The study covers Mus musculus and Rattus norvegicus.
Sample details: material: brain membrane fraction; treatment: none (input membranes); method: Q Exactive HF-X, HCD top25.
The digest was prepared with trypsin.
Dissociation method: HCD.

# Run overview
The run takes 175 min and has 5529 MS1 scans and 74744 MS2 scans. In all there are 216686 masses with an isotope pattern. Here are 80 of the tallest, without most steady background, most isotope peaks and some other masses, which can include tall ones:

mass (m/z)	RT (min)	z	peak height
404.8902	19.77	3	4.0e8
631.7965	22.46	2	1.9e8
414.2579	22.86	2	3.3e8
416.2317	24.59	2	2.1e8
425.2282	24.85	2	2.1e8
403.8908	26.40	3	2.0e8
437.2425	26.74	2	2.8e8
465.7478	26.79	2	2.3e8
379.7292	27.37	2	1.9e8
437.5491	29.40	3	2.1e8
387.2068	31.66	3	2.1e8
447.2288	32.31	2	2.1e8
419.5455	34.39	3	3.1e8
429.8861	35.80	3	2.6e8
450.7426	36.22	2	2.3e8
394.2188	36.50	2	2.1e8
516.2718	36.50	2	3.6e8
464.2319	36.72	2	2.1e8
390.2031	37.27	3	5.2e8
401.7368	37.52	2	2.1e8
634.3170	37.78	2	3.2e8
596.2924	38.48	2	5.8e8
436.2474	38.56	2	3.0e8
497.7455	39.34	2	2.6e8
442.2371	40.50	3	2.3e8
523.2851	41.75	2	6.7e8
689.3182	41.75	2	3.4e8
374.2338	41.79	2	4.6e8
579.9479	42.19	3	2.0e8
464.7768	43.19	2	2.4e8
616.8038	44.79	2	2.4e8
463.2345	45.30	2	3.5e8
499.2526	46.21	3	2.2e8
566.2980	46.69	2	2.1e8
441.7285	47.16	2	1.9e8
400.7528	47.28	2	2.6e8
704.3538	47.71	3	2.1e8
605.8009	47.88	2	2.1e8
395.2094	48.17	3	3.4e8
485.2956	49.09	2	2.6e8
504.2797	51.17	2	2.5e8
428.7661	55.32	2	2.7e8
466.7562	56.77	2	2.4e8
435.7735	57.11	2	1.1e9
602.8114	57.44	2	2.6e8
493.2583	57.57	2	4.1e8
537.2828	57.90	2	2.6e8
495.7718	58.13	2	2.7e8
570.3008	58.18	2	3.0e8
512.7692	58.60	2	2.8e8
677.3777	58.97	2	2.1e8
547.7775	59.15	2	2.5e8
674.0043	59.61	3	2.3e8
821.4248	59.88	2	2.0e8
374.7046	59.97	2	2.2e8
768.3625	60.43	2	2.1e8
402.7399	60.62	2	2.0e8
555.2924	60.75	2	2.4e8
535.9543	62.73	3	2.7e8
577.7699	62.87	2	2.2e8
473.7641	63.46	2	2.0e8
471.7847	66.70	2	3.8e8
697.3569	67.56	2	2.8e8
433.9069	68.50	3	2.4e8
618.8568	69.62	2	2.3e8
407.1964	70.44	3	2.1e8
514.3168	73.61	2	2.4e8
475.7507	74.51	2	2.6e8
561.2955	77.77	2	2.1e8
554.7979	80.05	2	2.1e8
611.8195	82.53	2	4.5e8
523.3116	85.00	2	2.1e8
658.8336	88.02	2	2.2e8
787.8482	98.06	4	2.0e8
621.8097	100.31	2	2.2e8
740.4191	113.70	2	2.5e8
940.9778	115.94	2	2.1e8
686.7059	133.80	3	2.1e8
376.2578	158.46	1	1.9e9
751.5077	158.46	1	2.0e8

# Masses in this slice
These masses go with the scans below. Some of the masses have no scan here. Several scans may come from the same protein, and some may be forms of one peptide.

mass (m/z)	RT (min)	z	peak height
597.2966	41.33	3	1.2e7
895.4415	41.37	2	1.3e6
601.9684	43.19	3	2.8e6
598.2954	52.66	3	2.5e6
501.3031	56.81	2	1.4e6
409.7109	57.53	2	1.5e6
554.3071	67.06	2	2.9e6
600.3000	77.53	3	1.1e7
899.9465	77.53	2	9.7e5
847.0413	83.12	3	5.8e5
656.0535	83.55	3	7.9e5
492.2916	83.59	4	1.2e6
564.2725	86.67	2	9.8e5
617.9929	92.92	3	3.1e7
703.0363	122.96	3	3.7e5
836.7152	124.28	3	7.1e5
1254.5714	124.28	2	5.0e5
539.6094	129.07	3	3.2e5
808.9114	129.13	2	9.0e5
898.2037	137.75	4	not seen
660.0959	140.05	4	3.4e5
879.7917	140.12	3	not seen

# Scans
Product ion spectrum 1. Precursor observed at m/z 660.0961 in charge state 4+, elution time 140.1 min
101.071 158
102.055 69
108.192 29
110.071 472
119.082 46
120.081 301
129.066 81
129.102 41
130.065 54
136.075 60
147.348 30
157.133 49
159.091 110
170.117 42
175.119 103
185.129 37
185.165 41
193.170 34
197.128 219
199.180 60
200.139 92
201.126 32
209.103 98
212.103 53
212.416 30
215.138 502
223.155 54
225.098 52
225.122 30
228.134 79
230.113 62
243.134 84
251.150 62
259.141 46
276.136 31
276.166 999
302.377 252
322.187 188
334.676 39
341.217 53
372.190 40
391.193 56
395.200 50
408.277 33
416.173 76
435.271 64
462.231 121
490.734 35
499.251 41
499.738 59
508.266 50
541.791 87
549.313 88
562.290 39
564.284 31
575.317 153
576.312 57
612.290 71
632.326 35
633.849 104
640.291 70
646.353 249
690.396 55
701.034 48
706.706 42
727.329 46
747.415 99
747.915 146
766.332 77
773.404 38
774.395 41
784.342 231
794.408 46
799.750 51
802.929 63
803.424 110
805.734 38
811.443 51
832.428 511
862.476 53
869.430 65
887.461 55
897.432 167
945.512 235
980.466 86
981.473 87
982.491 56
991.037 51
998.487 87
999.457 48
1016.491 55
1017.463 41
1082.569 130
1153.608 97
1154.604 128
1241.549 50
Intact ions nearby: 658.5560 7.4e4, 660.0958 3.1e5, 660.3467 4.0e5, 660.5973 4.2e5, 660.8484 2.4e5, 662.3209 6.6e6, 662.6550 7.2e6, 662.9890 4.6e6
Call: EIFMHSGLTQNLLAHIWALADTR - 99%
Fragment assignments: 101.07: Imm-Q; 102.06: a1; 110.07: Imm-H; 120.08: Imm-F; 157.13: LA-CO internal; 159.09: Imm-W; 175.12: y1; 185.13: LA internal; 200.14: NL-CO internal; 209.10: AH internal; 212.10: TQ-H2O internal; 215.14: a2; 223.16: HI-CO internal; 225.10: HS internal; 225.12: b2-H2O; 228.13: NL internal; 230.11: TQ internal; 243.13: b2; 251.15: HI internal; 259.14: y2-NH3; 276.17: y2; 322.19: LAH internal; 341.22: NLL internal; 372.19: b3-H2O; 391.19: y3; 395.20: HSGL internal; 416.17: FMH internal; 435.27: LLAH internal; 462.23: y4; 499.74: b9-H2O++; 508.27: AHIW internal; 541.79: y9++; 575.32: y5; 576.31: y5 isotope; 633.85: y11++; 640.29: b5-H2O; 646.35: y6; 690.40: y12++; 727.33: b6-H2O; 747.42: y13++; 747.92: y13++ isotope; 784.34: b7-H2O; 802.93: y14-NH3++; 803.42: y14-NH3++ isotope; 811.44: y14++; 832.43: y7; 897.43: b8-H2O; 945.51: y8; 998.49: b9-H2O; 1016.49: b9; 1082.57: y9; 1153.61: y10; 1154.60: y10 isotope; 1241.55: b11-NH3

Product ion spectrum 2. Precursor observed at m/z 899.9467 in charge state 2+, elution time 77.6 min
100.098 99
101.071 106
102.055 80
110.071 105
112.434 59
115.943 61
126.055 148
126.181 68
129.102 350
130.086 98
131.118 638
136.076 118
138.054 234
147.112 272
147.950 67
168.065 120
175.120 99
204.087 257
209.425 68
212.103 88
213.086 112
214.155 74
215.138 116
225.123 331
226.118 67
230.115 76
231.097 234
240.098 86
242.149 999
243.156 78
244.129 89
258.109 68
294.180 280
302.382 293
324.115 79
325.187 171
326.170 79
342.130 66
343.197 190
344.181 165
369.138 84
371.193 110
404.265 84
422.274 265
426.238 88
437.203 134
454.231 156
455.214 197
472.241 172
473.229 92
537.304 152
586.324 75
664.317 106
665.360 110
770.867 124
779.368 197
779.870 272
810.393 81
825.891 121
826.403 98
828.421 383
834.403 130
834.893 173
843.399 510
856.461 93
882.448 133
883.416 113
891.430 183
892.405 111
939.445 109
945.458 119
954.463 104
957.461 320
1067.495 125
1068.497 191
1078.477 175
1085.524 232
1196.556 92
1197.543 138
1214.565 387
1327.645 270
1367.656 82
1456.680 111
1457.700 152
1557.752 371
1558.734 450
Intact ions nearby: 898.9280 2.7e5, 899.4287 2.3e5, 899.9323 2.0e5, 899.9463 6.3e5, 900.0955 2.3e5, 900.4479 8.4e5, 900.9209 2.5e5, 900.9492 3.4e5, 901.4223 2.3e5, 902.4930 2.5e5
Call: LQTELEQEYQDKFK - 99%
Fragment assignments: 101.07: Imm-Q; 102.06: Imm-E; 129.10: y1-H2O; 130.09: y1-NH3; 136.08: Imm-Y; 147.11: y1; 212.10: QT-H2O internal; 213.09: TE-H2O internal; 214.16: a2; 225.12: b2-NH3; 230.12: QT internal; 231.10: TE internal; 240.10: EQ-H2O internal; 242.15: b2; 243.16: b2 isotope; 244.13: DK internal; 258.11: EQ internal; 294.18: y2; 325.19: b3-H2O; 326.17: b3-NH3; 343.20: b3; 344.18: TEL internal; 371.19: LEQ internal; 404.27: y3-H2O; 422.27: y3; 454.23: b4-H2O; 455.21: b4-NH3; 472.24: b4; 473.23: TELE internal; 537.30: y4; 664.32: y10++; 665.36: y5; 770.87: y12-NH3++; 779.37: y12++; 779.87: y12++ isotope; 828.42: y6; 834.40: y13-H2O++; 834.89: y13-NH3++; 843.40: y13++; 891.43: parent-NH3++; 939.45: y7-H2O; 957.46: y7; 1068.50: y8-NH3; 1085.52: y8; 1196.56: y9-H2O; 1197.54: y9-NH3; 1214.57: y9; 1327.65: y10; 1456.68: y11; 1457.70: y11 isotope; 1557.75: y12; 1558.73: y12 isotope

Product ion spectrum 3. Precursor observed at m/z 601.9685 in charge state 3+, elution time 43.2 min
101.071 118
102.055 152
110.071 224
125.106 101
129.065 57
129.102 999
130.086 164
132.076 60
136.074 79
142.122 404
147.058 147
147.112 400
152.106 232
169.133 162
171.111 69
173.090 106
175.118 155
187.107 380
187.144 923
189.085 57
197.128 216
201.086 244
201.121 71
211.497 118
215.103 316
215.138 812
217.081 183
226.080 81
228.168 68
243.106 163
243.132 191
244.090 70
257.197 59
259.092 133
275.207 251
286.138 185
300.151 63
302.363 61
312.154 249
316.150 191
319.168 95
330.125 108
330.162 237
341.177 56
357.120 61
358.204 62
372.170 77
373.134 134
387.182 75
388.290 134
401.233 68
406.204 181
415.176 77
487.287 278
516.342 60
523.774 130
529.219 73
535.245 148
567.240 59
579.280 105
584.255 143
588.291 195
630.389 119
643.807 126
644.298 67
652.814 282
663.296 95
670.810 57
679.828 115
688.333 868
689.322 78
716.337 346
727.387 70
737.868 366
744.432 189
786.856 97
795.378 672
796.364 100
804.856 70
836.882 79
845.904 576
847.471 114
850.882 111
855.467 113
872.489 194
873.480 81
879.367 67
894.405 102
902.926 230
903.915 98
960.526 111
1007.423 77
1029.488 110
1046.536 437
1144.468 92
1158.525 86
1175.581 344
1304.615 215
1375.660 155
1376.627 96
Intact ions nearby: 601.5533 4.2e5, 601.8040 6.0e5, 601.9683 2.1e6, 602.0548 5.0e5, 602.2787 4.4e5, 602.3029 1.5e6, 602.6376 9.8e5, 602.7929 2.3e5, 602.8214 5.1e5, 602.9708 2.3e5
Call: LTDVAEEC(pam)QNNQLKK - 90%
Fragment assignments: 101.07: Imm-Q; 102.06: Imm-E; 129.10: y1-H2O; 130.09: y1-NH3; 147.11: y1; 171.11: VA internal; 173.09: AE-CO internal; 187.11: DV-CO internal; 187.14: a2; 189.09: TD-CO internal; 197.13: b2-H2O; 201.09: AE internal; 215.10: DV internal; 215.14: b2; 217.08: TD internal; 243.11: QN internal; 257.20: y2-H2O; 259.09: EE internal; 275.21: y2; 286.14: DVA internal; 300.15: VAE internal; 312.15: b3-H2O; 316.15: TDV internal; 330.13: AEE internal; 330.16: b3; 387.18: TDVA internal; 388.29: y3; 415.18: DVAE internal; 516.34: y4; 523.77: y8++; 588.29: y9++; 630.39: y5; 643.81: y10-H2O++; 644.30: y10-NH3++; 652.81: y10++; 679.83: y11-NH3++; 688.33: y11++; 737.87: y12++; 744.43: y6; 795.38: y13++; 845.90: y14++; 855.47: y7-NH3; 872.49: y7; 873.48: y7 isotope; 1046.54: y8; 1175.58: y9; 1304.62: y10; 1375.66: y11

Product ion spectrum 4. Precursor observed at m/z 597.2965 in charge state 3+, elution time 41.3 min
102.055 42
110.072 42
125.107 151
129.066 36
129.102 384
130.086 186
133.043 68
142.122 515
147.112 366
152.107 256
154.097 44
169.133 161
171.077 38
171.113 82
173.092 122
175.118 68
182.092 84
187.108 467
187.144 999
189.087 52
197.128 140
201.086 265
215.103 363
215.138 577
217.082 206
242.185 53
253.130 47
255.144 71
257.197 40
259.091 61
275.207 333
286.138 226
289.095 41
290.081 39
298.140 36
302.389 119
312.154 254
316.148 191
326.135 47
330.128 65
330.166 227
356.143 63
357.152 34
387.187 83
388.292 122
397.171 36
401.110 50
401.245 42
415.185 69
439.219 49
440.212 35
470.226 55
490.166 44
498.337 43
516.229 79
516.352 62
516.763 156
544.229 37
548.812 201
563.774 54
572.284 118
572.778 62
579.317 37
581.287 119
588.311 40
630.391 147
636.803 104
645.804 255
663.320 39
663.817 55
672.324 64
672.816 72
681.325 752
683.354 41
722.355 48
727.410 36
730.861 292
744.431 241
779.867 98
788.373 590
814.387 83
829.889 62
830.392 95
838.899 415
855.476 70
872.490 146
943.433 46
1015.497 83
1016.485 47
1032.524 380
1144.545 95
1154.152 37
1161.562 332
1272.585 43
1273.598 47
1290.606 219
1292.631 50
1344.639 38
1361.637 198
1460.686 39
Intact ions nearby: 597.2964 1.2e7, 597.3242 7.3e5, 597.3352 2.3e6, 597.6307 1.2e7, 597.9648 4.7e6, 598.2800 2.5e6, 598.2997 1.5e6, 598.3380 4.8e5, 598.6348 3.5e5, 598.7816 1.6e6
Against scan 3, the neutral mass is about 14.02 Da lighter. Shared peaks include that scan's b3, y1, y2, y3, y4, y5, y6 and y7. Shifted by that mass, divided by the ion's charge: scan 3's y8 to 1032.52, y8++ to 516.76, y9 to 1161.56, y9++ to 581.29, y10 to 1290.61.
Call: LTDVAEEC(cam)QNNQLKK - 99%
Fragment assignments: 102.06: Imm-E; 129.10: y1-H2O; 130.09: y1-NH3; 133.04: Imm-C(cam); 147.11: y1; 171.11: VA internal; 173.09: AE-CO internal; 187.11: DV-CO internal; 187.14: a2; 189.09: TD-CO internal; 197.13: b2-H2O; 201.09: AE internal; 215.10: DV internal; 215.14: b2; 217.08: TD internal; 242.19: LK internal; 257.20: y2-H2O; 259.09: EE internal; 275.21: y2; 286.14: DVA internal; 289.10: C(cam)Q internal; 290.08: EC(cam) internal; 298.14: TDV-H2O internal; 312.15: b3-H2O; 316.15: TDV internal; 330.13: AEE internal; 330.17: b3; 357.15: QNN internal; 387.19: TDVA internal; 388.29: y3; 415.19: DVAE internal; 490.17: AEEC(cam) internal; 498.34: y4-H2O; 516.35: y4; 516.76: y8++; 572.28: y9-H2O++; 572.78: y9-NH3++; 581.29: y9++; 630.39: y5; 636.80: y10-H2O++; 645.80: y10++; 672.32: y11-H2O++; 672.82: y11-NH3++; 681.33: y11++; 722.36: y12-NH3++; 727.41: y6-NH3; 730.86: y12++; 744.43: y6; 779.87: y13-NH3++; 788.37: y13++; 829.89: y14-H2O++; 830.39: y14-NH3++; 838.90: y14++; 855.48: y7-NH3; 872.49: y7; 1015.50: y8-NH3; 1016.49: y8-NH3 isotope; 1032.52: y8; 1144.55: y9-NH3; 1161.56: y9; 1272.59: y10-H2O; 1273.60: y10-NH3; 1290.61: y10; 1361.64: y11

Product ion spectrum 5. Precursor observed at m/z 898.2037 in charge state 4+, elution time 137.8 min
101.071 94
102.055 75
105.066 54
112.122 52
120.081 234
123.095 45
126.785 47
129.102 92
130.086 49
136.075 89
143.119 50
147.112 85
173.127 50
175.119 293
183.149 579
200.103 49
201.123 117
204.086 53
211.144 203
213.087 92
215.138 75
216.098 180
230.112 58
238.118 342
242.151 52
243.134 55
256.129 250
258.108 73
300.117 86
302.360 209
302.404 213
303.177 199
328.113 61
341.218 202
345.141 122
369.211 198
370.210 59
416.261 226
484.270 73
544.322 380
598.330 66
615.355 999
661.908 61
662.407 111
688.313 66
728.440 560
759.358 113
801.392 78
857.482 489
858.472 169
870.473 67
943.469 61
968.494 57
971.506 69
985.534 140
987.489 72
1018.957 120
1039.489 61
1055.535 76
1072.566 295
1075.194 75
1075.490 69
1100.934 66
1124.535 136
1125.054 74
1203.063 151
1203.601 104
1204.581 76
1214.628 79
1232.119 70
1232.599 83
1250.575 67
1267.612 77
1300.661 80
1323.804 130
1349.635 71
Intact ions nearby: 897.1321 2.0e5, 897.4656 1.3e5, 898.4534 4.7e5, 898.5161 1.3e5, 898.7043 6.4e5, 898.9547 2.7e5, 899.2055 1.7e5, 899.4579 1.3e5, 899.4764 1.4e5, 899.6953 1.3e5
Call: GTPIPDSSSTLASGEFTGVKELDDISQEIAQLQR - 99%
Fragment assignments: 101.07: Imm-Q; 102.06: Imm-E; 120.08: Imm-F; 173.13: IS-CO internal; 175.12: y1; 183.15: PI-CO internal; 200.10: AQ internal; 201.12: IS internal; 211.14: PI internal; 213.09: PD internal; 215.14: TL internal; 216.10: SQ internal; 230.11: QE-CO internal; 238.12: b3-H2O; 242.15: QL internal; 243.13: EL internal; 256.13: b3; 258.11: QE internal; 300.12: PDS internal; 303.18: y2; 341.22: a4; 345.14: SQE internal; 369.21: b4; 370.21: QLQ internal; 416.26: y3; 484.27: y8-H2O++; 544.32: y4; 598.33: y5-NH3; 615.36: y5; 728.44: y6; 857.48: y7; 858.47: y7 isotope; 968.49: y8-NH3; 971.51: y17++; 985.53: y8; 1055.54: y9-NH3; 1072.57: y9; 1203.06: b24++; 1232.12: y22++; 1267.61: y23++; 1300.66: y11

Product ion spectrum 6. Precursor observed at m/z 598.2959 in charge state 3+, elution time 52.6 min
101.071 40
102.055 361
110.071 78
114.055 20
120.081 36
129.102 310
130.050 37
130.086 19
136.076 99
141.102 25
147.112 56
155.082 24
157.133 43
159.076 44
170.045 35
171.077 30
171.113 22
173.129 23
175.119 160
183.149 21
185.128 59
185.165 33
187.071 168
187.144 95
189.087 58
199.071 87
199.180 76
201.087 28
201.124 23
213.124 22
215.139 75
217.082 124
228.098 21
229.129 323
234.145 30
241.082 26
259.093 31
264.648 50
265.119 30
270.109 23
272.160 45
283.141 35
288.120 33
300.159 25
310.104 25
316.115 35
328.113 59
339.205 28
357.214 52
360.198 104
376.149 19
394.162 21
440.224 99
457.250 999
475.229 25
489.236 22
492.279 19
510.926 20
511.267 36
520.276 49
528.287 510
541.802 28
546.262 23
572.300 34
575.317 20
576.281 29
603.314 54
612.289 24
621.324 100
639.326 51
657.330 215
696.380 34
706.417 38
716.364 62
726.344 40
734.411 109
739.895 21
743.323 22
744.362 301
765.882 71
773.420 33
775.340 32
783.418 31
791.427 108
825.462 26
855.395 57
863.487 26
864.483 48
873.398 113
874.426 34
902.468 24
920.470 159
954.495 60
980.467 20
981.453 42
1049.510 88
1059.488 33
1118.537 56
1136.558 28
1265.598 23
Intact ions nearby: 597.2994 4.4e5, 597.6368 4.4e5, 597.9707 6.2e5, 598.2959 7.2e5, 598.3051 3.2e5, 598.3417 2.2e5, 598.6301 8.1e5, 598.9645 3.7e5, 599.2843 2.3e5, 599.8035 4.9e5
Call: KVEYTLGEESEAPGQR - 99%
Fragment assignments: 101.07: Imm-Q; 102.06: Imm-E; 136.08: Imm-Y; 155.08: PG internal; 159.08: GE-CO internal; 171.11: LG internal; 175.12: y1; 187.07: GE internal; 187.14: TL-CO internal; 189.09: ES-CO internal; 199.07: ES-H2O internal; 201.09: EA internal; 215.14: TL internal; 217.08: ES internal; 229.13: y4++; 241.08: EE-H2O internal; 259.09: EE internal; 264.65: y5++; 265.12: YT internal; 270.11: SEA-H2O internal; 272.16: TLG internal; 283.14: PGQ internal; 288.12: SEA internal; 300.16: LGE internal; 316.12: GEE internal; 339.21: b3-H2O; 357.21: b3; 360.20: y3; 376.15: EYT-H2O internal; 394.16: EYT internal; 440.22: y4-NH3; 457.25: y4; 492.28: a4; 520.28: b4; 528.29: y5; 603.31: b5-H2O; 621.32: b5; 639.33: y6-H2O; 657.33: y6; 706.42: a6; 726.34: y7-H2O; 734.41: b6; 744.36: y7; 773.42: b7-H2O; 791.43: b7; 855.40: y8-H2O; 873.40: y8; 902.47: b8-H2O; 920.47: b8; 1049.51: b9; 1118.54: b10-H2O; 1265.60: b11

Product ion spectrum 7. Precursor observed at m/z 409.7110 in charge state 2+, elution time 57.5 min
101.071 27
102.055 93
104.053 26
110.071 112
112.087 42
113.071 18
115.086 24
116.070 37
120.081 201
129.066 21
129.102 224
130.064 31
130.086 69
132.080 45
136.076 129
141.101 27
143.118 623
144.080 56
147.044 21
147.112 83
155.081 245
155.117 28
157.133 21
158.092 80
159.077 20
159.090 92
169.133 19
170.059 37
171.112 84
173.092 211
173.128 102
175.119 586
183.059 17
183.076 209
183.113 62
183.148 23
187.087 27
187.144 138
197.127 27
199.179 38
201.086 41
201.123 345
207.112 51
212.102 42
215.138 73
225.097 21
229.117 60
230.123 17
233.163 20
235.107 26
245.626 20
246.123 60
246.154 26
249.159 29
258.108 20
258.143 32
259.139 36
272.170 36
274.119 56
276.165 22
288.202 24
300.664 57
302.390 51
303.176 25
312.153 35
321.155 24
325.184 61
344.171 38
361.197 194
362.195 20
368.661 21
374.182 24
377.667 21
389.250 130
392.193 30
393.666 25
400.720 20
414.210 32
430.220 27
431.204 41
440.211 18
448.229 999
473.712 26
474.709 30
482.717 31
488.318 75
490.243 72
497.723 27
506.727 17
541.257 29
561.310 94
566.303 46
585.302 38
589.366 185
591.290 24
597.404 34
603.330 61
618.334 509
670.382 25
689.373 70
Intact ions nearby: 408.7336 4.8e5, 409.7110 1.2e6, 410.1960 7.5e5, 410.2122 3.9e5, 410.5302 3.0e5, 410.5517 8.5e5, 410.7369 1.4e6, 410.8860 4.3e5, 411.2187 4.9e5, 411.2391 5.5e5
Call: EAGLSWR - 95%
Fragment assignments: 101.07: AG-CO internal; 102.06: a1; 112.09: Imm-R-NH3; 129.07: AG internal; 143.12: GL-CO internal; 158.09: y1-NH3; 159.09: Imm-W; 171.11: GL internal; 173.09: a2; 173.13: LS-CO internal; 175.12: y1; 183.08: b2-H2O; 183.11: LS-H2O internal; 201.09: b2; 201.12: LS internal; 246.12: SW-CO internal; 258.11: b3; 258.14: GLS internal; 274.12: SW internal; 300.66: y5-H2O++; 344.17: y2-NH3; 361.20: y2; 362.20: y2 isotope; 430.22: y3-H2O; 431.20: y3-NH3; 440.21: b5-H2O; 448.23: y3; 561.31: y4; 618.33: y5; 689.37: y6

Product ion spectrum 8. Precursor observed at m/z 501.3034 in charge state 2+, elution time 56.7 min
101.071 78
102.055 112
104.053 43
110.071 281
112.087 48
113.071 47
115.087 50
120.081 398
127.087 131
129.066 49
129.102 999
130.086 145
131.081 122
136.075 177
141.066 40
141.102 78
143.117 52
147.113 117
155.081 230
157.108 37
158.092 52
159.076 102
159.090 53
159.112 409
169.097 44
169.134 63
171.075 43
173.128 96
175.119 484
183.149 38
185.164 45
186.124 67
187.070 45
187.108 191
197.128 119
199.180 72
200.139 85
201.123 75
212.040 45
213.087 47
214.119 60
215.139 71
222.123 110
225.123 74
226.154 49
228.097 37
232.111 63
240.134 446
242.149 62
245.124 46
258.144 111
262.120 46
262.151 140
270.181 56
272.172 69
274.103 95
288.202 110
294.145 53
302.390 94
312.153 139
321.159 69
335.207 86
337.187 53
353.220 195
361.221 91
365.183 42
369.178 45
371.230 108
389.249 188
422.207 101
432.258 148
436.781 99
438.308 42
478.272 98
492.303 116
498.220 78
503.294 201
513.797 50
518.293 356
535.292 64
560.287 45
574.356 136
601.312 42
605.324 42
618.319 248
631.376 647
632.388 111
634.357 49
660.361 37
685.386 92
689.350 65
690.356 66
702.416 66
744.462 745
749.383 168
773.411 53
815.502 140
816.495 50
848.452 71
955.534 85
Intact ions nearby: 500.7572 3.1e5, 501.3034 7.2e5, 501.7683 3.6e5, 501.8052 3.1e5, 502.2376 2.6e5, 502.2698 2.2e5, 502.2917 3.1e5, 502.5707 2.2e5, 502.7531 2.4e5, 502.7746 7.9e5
Call: EKLLETLR - 99%
Fragment assignments: 102.06: a1; 112.09: Imm-R-NH3; 157.11: y1-H2O; 158.09: y1-NH3; 175.12: y1; 240.13: b2-H2O; 258.14: b2; 288.20: y2; 353.22: b3-H2O; 371.23: b3; 389.25: y3; 436.78: y7++; 518.29: y4; 631.38: y5; 632.39: y5 isotope; 744.46: y6

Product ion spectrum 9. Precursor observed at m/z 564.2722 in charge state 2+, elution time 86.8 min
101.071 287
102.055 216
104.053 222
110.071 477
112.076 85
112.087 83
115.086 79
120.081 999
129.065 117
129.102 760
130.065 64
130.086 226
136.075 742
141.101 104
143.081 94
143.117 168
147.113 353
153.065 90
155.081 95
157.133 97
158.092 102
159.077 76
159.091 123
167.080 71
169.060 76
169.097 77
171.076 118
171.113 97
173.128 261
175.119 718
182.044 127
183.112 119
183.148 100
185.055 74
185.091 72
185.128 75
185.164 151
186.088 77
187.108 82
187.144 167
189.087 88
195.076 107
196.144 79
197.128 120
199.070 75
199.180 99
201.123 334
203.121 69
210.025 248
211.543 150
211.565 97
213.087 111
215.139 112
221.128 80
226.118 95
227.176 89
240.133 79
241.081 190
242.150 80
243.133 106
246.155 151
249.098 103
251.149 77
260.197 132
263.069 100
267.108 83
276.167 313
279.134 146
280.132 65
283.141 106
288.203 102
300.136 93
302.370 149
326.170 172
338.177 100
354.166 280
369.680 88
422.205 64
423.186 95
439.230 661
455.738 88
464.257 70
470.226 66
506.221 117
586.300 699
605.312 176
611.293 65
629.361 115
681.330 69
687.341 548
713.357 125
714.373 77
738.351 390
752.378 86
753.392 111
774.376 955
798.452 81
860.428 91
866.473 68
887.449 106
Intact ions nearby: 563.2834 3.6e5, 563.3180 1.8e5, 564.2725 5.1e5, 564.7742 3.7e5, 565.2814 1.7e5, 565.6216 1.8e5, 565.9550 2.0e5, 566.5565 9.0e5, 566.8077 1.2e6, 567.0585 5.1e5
Call: (pyro)-QEISTFYTR - 99%
Fragment assignments: 101.07: Imm-Q; 102.06: Imm-E; 112.09: Imm-R-NH3; 120.08: Imm-F; 136.08: Imm-Y; 158.09: y1-NH3; 175.12: y1; 213.09: a2; 241.08: b2; 276.17: y2; 326.17: a3; 354.17: b3; 422.21: y3-NH3; 423.19: b4-H2O; 439.23: y3; 586.30: y4; 687.34: y5; 774.38: y6; 887.45: y7

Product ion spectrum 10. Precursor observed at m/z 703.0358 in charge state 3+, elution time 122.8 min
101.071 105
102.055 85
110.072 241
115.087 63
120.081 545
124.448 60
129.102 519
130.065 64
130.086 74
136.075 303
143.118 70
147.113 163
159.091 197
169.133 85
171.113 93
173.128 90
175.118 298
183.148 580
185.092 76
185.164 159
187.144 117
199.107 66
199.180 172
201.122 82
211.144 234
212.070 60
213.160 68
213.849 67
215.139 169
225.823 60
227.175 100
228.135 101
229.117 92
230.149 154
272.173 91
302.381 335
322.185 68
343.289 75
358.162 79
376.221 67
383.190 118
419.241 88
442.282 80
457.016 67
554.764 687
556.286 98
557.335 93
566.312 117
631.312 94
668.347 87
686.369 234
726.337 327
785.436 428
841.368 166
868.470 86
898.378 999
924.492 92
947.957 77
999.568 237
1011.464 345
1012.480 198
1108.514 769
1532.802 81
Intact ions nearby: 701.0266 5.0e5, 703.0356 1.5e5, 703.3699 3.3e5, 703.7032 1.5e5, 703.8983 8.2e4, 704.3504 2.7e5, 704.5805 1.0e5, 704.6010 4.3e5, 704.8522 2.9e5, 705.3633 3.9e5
Call: TKVVEEVLTPLGDC(cam)FMLR - 99%
Fragment assignments: 102.06: Imm-E; 120.08: Imm-F; 143.12: LG-CO internal; 171.11: LG internal; 175.12: y1; 183.15: PL-CO internal; 185.16: VL-CO internal; 187.14: LT-CO internal; 199.11: TP internal; 201.12: VE-CO internal; 211.14: PL internal; 213.16: VL internal; 215.14: LT internal; 229.12: VE internal; 230.15: b2; 358.16: VEE internal; 383.19: PLGD internal; 419.24: y3; 554.76: y9++; 557.34: b5; 566.31: y4; 668.35: b6-H2O; 686.37: b6; 726.34: y5; 785.44: b7; 841.37: y6; 898.38: y7; 999.57: b9; 1011.46: y8; 1012.48: y8 isotope; 1108.51: y9

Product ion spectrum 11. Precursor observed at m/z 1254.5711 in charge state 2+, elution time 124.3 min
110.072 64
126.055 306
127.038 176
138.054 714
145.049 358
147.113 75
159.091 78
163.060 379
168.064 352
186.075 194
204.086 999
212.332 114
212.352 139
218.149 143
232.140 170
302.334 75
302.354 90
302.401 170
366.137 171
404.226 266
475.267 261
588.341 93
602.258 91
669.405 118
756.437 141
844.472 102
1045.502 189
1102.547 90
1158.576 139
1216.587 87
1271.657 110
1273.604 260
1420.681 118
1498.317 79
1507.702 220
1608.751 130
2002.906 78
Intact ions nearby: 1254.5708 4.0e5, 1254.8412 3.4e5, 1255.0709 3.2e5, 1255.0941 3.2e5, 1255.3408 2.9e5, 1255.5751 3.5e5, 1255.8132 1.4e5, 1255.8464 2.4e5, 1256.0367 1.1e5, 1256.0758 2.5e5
Call: TSSSGFADFTSFGNEEQQLAWAK - 99%
Fragment assignments: 147.11: y1; 159.09: Imm-W; 218.15: y2; 404.23: y3; 475.27: y4; 588.34: y5; 844.47: y7; 1102.55: y9; 1216.59: y10; 1273.60: y11; 1420.68: y12; 1507.70: y13; 1608.75: y14

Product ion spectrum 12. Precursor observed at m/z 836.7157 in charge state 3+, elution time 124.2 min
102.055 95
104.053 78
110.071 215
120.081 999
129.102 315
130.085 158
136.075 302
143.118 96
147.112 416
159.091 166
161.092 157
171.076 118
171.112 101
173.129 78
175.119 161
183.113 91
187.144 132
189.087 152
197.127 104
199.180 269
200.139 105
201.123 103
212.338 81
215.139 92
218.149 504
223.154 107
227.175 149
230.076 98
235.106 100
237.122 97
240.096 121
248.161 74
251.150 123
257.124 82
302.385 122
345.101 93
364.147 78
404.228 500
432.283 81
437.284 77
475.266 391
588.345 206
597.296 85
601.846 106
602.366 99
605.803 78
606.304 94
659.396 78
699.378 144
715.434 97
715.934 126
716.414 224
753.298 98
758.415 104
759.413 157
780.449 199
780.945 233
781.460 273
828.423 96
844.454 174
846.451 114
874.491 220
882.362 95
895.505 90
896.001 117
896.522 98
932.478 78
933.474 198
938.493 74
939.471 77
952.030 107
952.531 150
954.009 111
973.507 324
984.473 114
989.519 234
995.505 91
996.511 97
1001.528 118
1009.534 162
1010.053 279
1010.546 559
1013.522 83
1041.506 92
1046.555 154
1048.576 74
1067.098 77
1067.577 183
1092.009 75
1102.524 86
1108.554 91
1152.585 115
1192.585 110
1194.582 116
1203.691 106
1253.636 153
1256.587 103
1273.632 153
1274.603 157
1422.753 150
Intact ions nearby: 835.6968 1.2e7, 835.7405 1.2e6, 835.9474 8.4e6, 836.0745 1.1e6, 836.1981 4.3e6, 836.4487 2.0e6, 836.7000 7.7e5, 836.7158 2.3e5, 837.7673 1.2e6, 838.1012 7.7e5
Same neutral mass as scan 11, at another charge and at about the same time. Shared peaks include that scan's y1, y2, y3, y4, y5, y7, y9 and y11.
Call: TSSSGFADFTSFGNEEQQLAWAK - 99%
Fragment assignments: 102.06: Imm-E; 120.08: Imm-F; 129.10: y1-H2O; 130.09: y1-NH3; 147.11: y1; 159.09: Imm-W; 161.09: a2; 171.08: b2-H2O; 189.09: b2; 200.14: y2-H2O; 201.12: y2-NH3; 218.15: y2; 364.15: DFT internal; 404.23: y3; 475.27: y4; 588.35: y5; 699.38: y6-NH3; 716.41: y6; 753.30: b8; 844.45: y7; 882.36: b9-H2O; 973.51: y8; 1102.52: y9; 1256.59: y11-NH3; 1273.63: y11
Probable co-eluting peptide: AVSTQNLELGLMTYDGNTGLLATK [z=3] - 171.11: b2; 248.16: y2; 432.28: y4; 874.49: y9; 989.52: y10; 1013.52: b10; 1152.59: y11; 1253.64: y12

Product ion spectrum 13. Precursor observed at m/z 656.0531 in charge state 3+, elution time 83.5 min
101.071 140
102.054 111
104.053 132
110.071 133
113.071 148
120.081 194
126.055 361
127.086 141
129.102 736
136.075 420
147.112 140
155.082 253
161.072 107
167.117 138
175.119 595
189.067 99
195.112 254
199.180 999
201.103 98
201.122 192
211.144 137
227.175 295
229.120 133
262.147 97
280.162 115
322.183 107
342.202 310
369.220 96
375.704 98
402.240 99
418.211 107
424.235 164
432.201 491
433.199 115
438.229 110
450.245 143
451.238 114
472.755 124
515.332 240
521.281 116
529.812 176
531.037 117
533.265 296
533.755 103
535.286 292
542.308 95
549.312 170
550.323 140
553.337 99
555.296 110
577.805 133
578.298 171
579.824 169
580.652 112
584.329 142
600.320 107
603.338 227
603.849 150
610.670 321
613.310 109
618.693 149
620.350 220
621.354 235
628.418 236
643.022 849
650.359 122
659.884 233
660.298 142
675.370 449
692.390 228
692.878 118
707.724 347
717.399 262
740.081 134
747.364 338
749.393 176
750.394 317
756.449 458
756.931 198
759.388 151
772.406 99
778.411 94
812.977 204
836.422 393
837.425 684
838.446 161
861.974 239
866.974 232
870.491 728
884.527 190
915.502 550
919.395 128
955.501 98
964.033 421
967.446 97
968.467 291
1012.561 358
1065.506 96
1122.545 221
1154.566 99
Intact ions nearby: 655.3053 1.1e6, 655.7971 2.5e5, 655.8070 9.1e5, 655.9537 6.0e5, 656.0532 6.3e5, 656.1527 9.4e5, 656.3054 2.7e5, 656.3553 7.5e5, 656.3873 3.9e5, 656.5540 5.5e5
Call: LIDLKDKQQQQLLNLR - 99%
Fragment assignments: 101.07: Imm-Q; 175.12: y1; 199.18: a2; 227.18: b2; 342.20: b3; 402.24: y3; 515.33: y4; 628.42: y5; 692.39: y11++; 717.40: b12-H2O++; 812.98: y13++; 861.97: y14-NH3++; 870.49: y14++; 884.53: y7

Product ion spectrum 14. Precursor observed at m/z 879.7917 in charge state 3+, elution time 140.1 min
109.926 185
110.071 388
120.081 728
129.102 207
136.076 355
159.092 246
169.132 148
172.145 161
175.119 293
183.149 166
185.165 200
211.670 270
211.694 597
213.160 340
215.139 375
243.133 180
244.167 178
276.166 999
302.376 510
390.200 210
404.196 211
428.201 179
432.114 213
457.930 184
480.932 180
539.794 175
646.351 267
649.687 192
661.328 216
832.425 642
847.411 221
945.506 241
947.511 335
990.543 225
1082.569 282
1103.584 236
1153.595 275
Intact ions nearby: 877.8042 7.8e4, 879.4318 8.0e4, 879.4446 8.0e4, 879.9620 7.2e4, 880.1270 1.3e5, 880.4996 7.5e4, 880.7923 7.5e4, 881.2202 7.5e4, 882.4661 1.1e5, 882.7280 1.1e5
Same neutral mass as scan 1, in a different charge state and at about the same time. Recurring here: scan 1's b2, y1, y2, y6, y7, y8, y9 and y10.
Call: EIFMHSGLTQNLLAHIWALADTR - 90%
Fragment assignments: 110.07: Imm-H; 120.08: Imm-F; 159.09: Imm-W; 175.12: y1; 215.14: a2; 243.13: b2; 276.17: y2; 390.20: b3; 646.35: y6; 832.43: y7; 945.51: y8; 990.54: y18++; 1082.57: y9; 1153.60: y10

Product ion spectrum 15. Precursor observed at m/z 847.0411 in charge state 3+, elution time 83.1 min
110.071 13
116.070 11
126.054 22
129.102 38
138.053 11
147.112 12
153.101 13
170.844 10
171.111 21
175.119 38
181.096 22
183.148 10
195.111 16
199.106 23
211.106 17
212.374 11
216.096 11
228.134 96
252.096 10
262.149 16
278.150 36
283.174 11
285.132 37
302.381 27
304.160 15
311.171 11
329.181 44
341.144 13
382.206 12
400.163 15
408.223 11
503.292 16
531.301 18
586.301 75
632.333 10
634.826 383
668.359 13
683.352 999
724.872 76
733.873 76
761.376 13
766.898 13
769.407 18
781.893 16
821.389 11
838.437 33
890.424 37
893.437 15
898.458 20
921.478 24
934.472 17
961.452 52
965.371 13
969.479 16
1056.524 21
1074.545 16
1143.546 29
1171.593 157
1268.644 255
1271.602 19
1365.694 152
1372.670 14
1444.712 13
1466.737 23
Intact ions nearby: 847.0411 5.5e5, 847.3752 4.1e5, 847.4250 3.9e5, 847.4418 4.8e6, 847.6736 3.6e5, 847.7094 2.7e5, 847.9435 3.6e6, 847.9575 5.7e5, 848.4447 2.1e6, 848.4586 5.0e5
Call: FHDTSS(ph)PLMATQSSAETHWAVR - 55%; else FHDTS(ph)SPLMATQSSAETHWAVR - 25%; else FHDT(ph)SSPLMATQSSAETHWAVR - 10%
The peaks do not settle the modification site.
Fragment assignments (best match): 110.07: Imm-H; 175.12: y1; 285.13: b2; 400.16: b3; 531.30: y4; 668.36: y5; 769.41: y6; 898.46: y7; 965.37: b8; 969.48: y8; 1056.52: y9; 1143.55: y10; 1271.60: y11; 1372.67: y12

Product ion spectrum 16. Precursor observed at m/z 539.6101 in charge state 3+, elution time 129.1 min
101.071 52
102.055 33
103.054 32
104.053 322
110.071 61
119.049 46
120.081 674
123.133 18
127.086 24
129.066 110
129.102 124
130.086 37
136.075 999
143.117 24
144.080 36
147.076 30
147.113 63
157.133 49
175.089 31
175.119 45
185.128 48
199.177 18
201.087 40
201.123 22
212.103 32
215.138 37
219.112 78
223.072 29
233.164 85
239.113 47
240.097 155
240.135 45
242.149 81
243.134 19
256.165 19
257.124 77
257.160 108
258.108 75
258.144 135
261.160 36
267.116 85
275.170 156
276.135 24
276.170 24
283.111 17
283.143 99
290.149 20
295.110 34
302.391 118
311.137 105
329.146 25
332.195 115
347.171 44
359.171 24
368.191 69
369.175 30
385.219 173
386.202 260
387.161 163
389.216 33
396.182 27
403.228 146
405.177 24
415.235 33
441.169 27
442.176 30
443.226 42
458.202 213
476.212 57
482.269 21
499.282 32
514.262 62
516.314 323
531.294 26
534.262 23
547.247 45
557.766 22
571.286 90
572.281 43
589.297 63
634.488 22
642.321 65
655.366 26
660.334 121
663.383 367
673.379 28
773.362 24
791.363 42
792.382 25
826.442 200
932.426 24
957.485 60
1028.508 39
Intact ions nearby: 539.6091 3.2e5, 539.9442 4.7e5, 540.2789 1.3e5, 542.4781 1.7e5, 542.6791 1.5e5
Call: EQFALAMYFIQQK - 99%
Fragment assignments: 101.07: Imm-Q; 102.06: a1; 104.05: Imm-M; 120.08: Imm-F; 129.10: y1-H2O; 130.09: y1-NH3; 136.08: Imm-Y; 147.11: y1; 157.13: AL-CO internal; 185.13: AL internal; 219.11: FA internal; 233.16: FI-CO internal; 240.10: b2-H2O; 242.15: IQ internal; 256.17: ALA internal; 257.12: QQ internal; 257.16: y2-H2O; 258.11: b2; 258.14: y2-NH3; 261.16: FI internal; 267.12: MY-CO internal; 275.17: y2; 276.14: QF internal; 276.17: y2 isotope; 283.14: YF-CO internal; 295.11: MY internal; 311.14: YF internal; 332.20: y5++; 347.17: QFA internal; 385.22: y3-H2O; 386.20: y3-NH3; 387.16: b3-H2O; 389.22: FIQ internal; 403.23: y3; 405.18: b3; 442.18: MYF internal; 458.20: b4-H2O; 476.21: b4; 499.28: y4-NH3; 516.31: y4; 589.30: b5; 642.32: b6-H2O; 660.33: b6; 663.38: y5; 773.36: b7-H2O; 826.44: y6; 957.49: y7; 1028.51: y8

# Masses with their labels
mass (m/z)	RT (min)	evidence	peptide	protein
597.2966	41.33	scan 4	LTDVAEEC(cam)QNNQLKK	Plcb1
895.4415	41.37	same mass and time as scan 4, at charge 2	LTDVAEEC(cam)QNNQLKK	Plcb1
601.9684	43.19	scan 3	LTDVAEEC(pam)QNNQLKK	Plcb1
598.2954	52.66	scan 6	KVEYTLGEESEAPGQR	Eif4g1
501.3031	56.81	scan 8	EKLLETLR	Cnnm1
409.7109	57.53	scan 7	EAGLSWR	Eif4g1
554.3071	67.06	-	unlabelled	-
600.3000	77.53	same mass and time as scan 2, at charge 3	LQTELEQEYQDKFK	Plcb1
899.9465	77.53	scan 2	LQTELEQEYQDKFK	Plcb1
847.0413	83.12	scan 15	FHDTSS(ph)PLMATQSSAETHWAVR (site uncertain)	Eps15l1
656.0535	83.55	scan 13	LIDLKDKQQQQLLNLR	Plcb1
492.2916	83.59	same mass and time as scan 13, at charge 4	LIDLKDKQQQQLLNLR	Plcb1
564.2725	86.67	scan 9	(pyro)-QEISTFYTR	Cnnm1
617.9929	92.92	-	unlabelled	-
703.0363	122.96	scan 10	TKVVEEVLTPLGDC(cam)FMLR	Cnnm1
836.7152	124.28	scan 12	TSSSGFADFTSFGNEEQQLAWAK	Eps15l1
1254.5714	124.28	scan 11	TSSSGFADFTSFGNEEQQLAWAK	Eps15l1
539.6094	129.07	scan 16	EQFALAMYFIQQK	Eps15l1
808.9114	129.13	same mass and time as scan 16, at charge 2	EQFALAMYFIQQK	Eps15l1
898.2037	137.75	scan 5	GTPIPDSSSTLASGEFTGVKELDDISQEIAQLQR	Eps15l1
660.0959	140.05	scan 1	EIFMHSGLTQNLLAHIWALADTR	Eps15l1
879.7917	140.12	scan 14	EIFMHSGLTQNLLAHIWALADTR	Eps15l1

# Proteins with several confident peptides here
- Scans 1, 5, 11, 12, 14, 15 and 16: 5 peptides of Epidermal growth factor receptor substrate 15-like 1 (Eps15l1, Q60902). These scans cover residues 103-124, 299-321, 329-341, 363-396 and 850-872 of its 907 residues.
- Scans 2, 3, 4 and 13: 3 peptides of 1-phosphatidylinositol 4,5-bisphosphate phosphodiesterase beta-1 (Plcb1, Q9Z1B3). These scans cover residues 1005-1020, 1042-1056 and 1142-1155 of its 1216 residues.
- Scans 6 and 7: 2 peptides of Eukaryotic translation initiation factor 4 gamma 1 (Eif4g1, Q6NZJ6). These scans cover residues 1398-1404 and 1421-1436 of its 1600 residues.
- Scans 8, 9 and 10: 3 peptides of Metal transporter CNNM1 (Cnnm1, Q0GA42). These scans cover residues 386-402 and 426-443 of its 951 residues.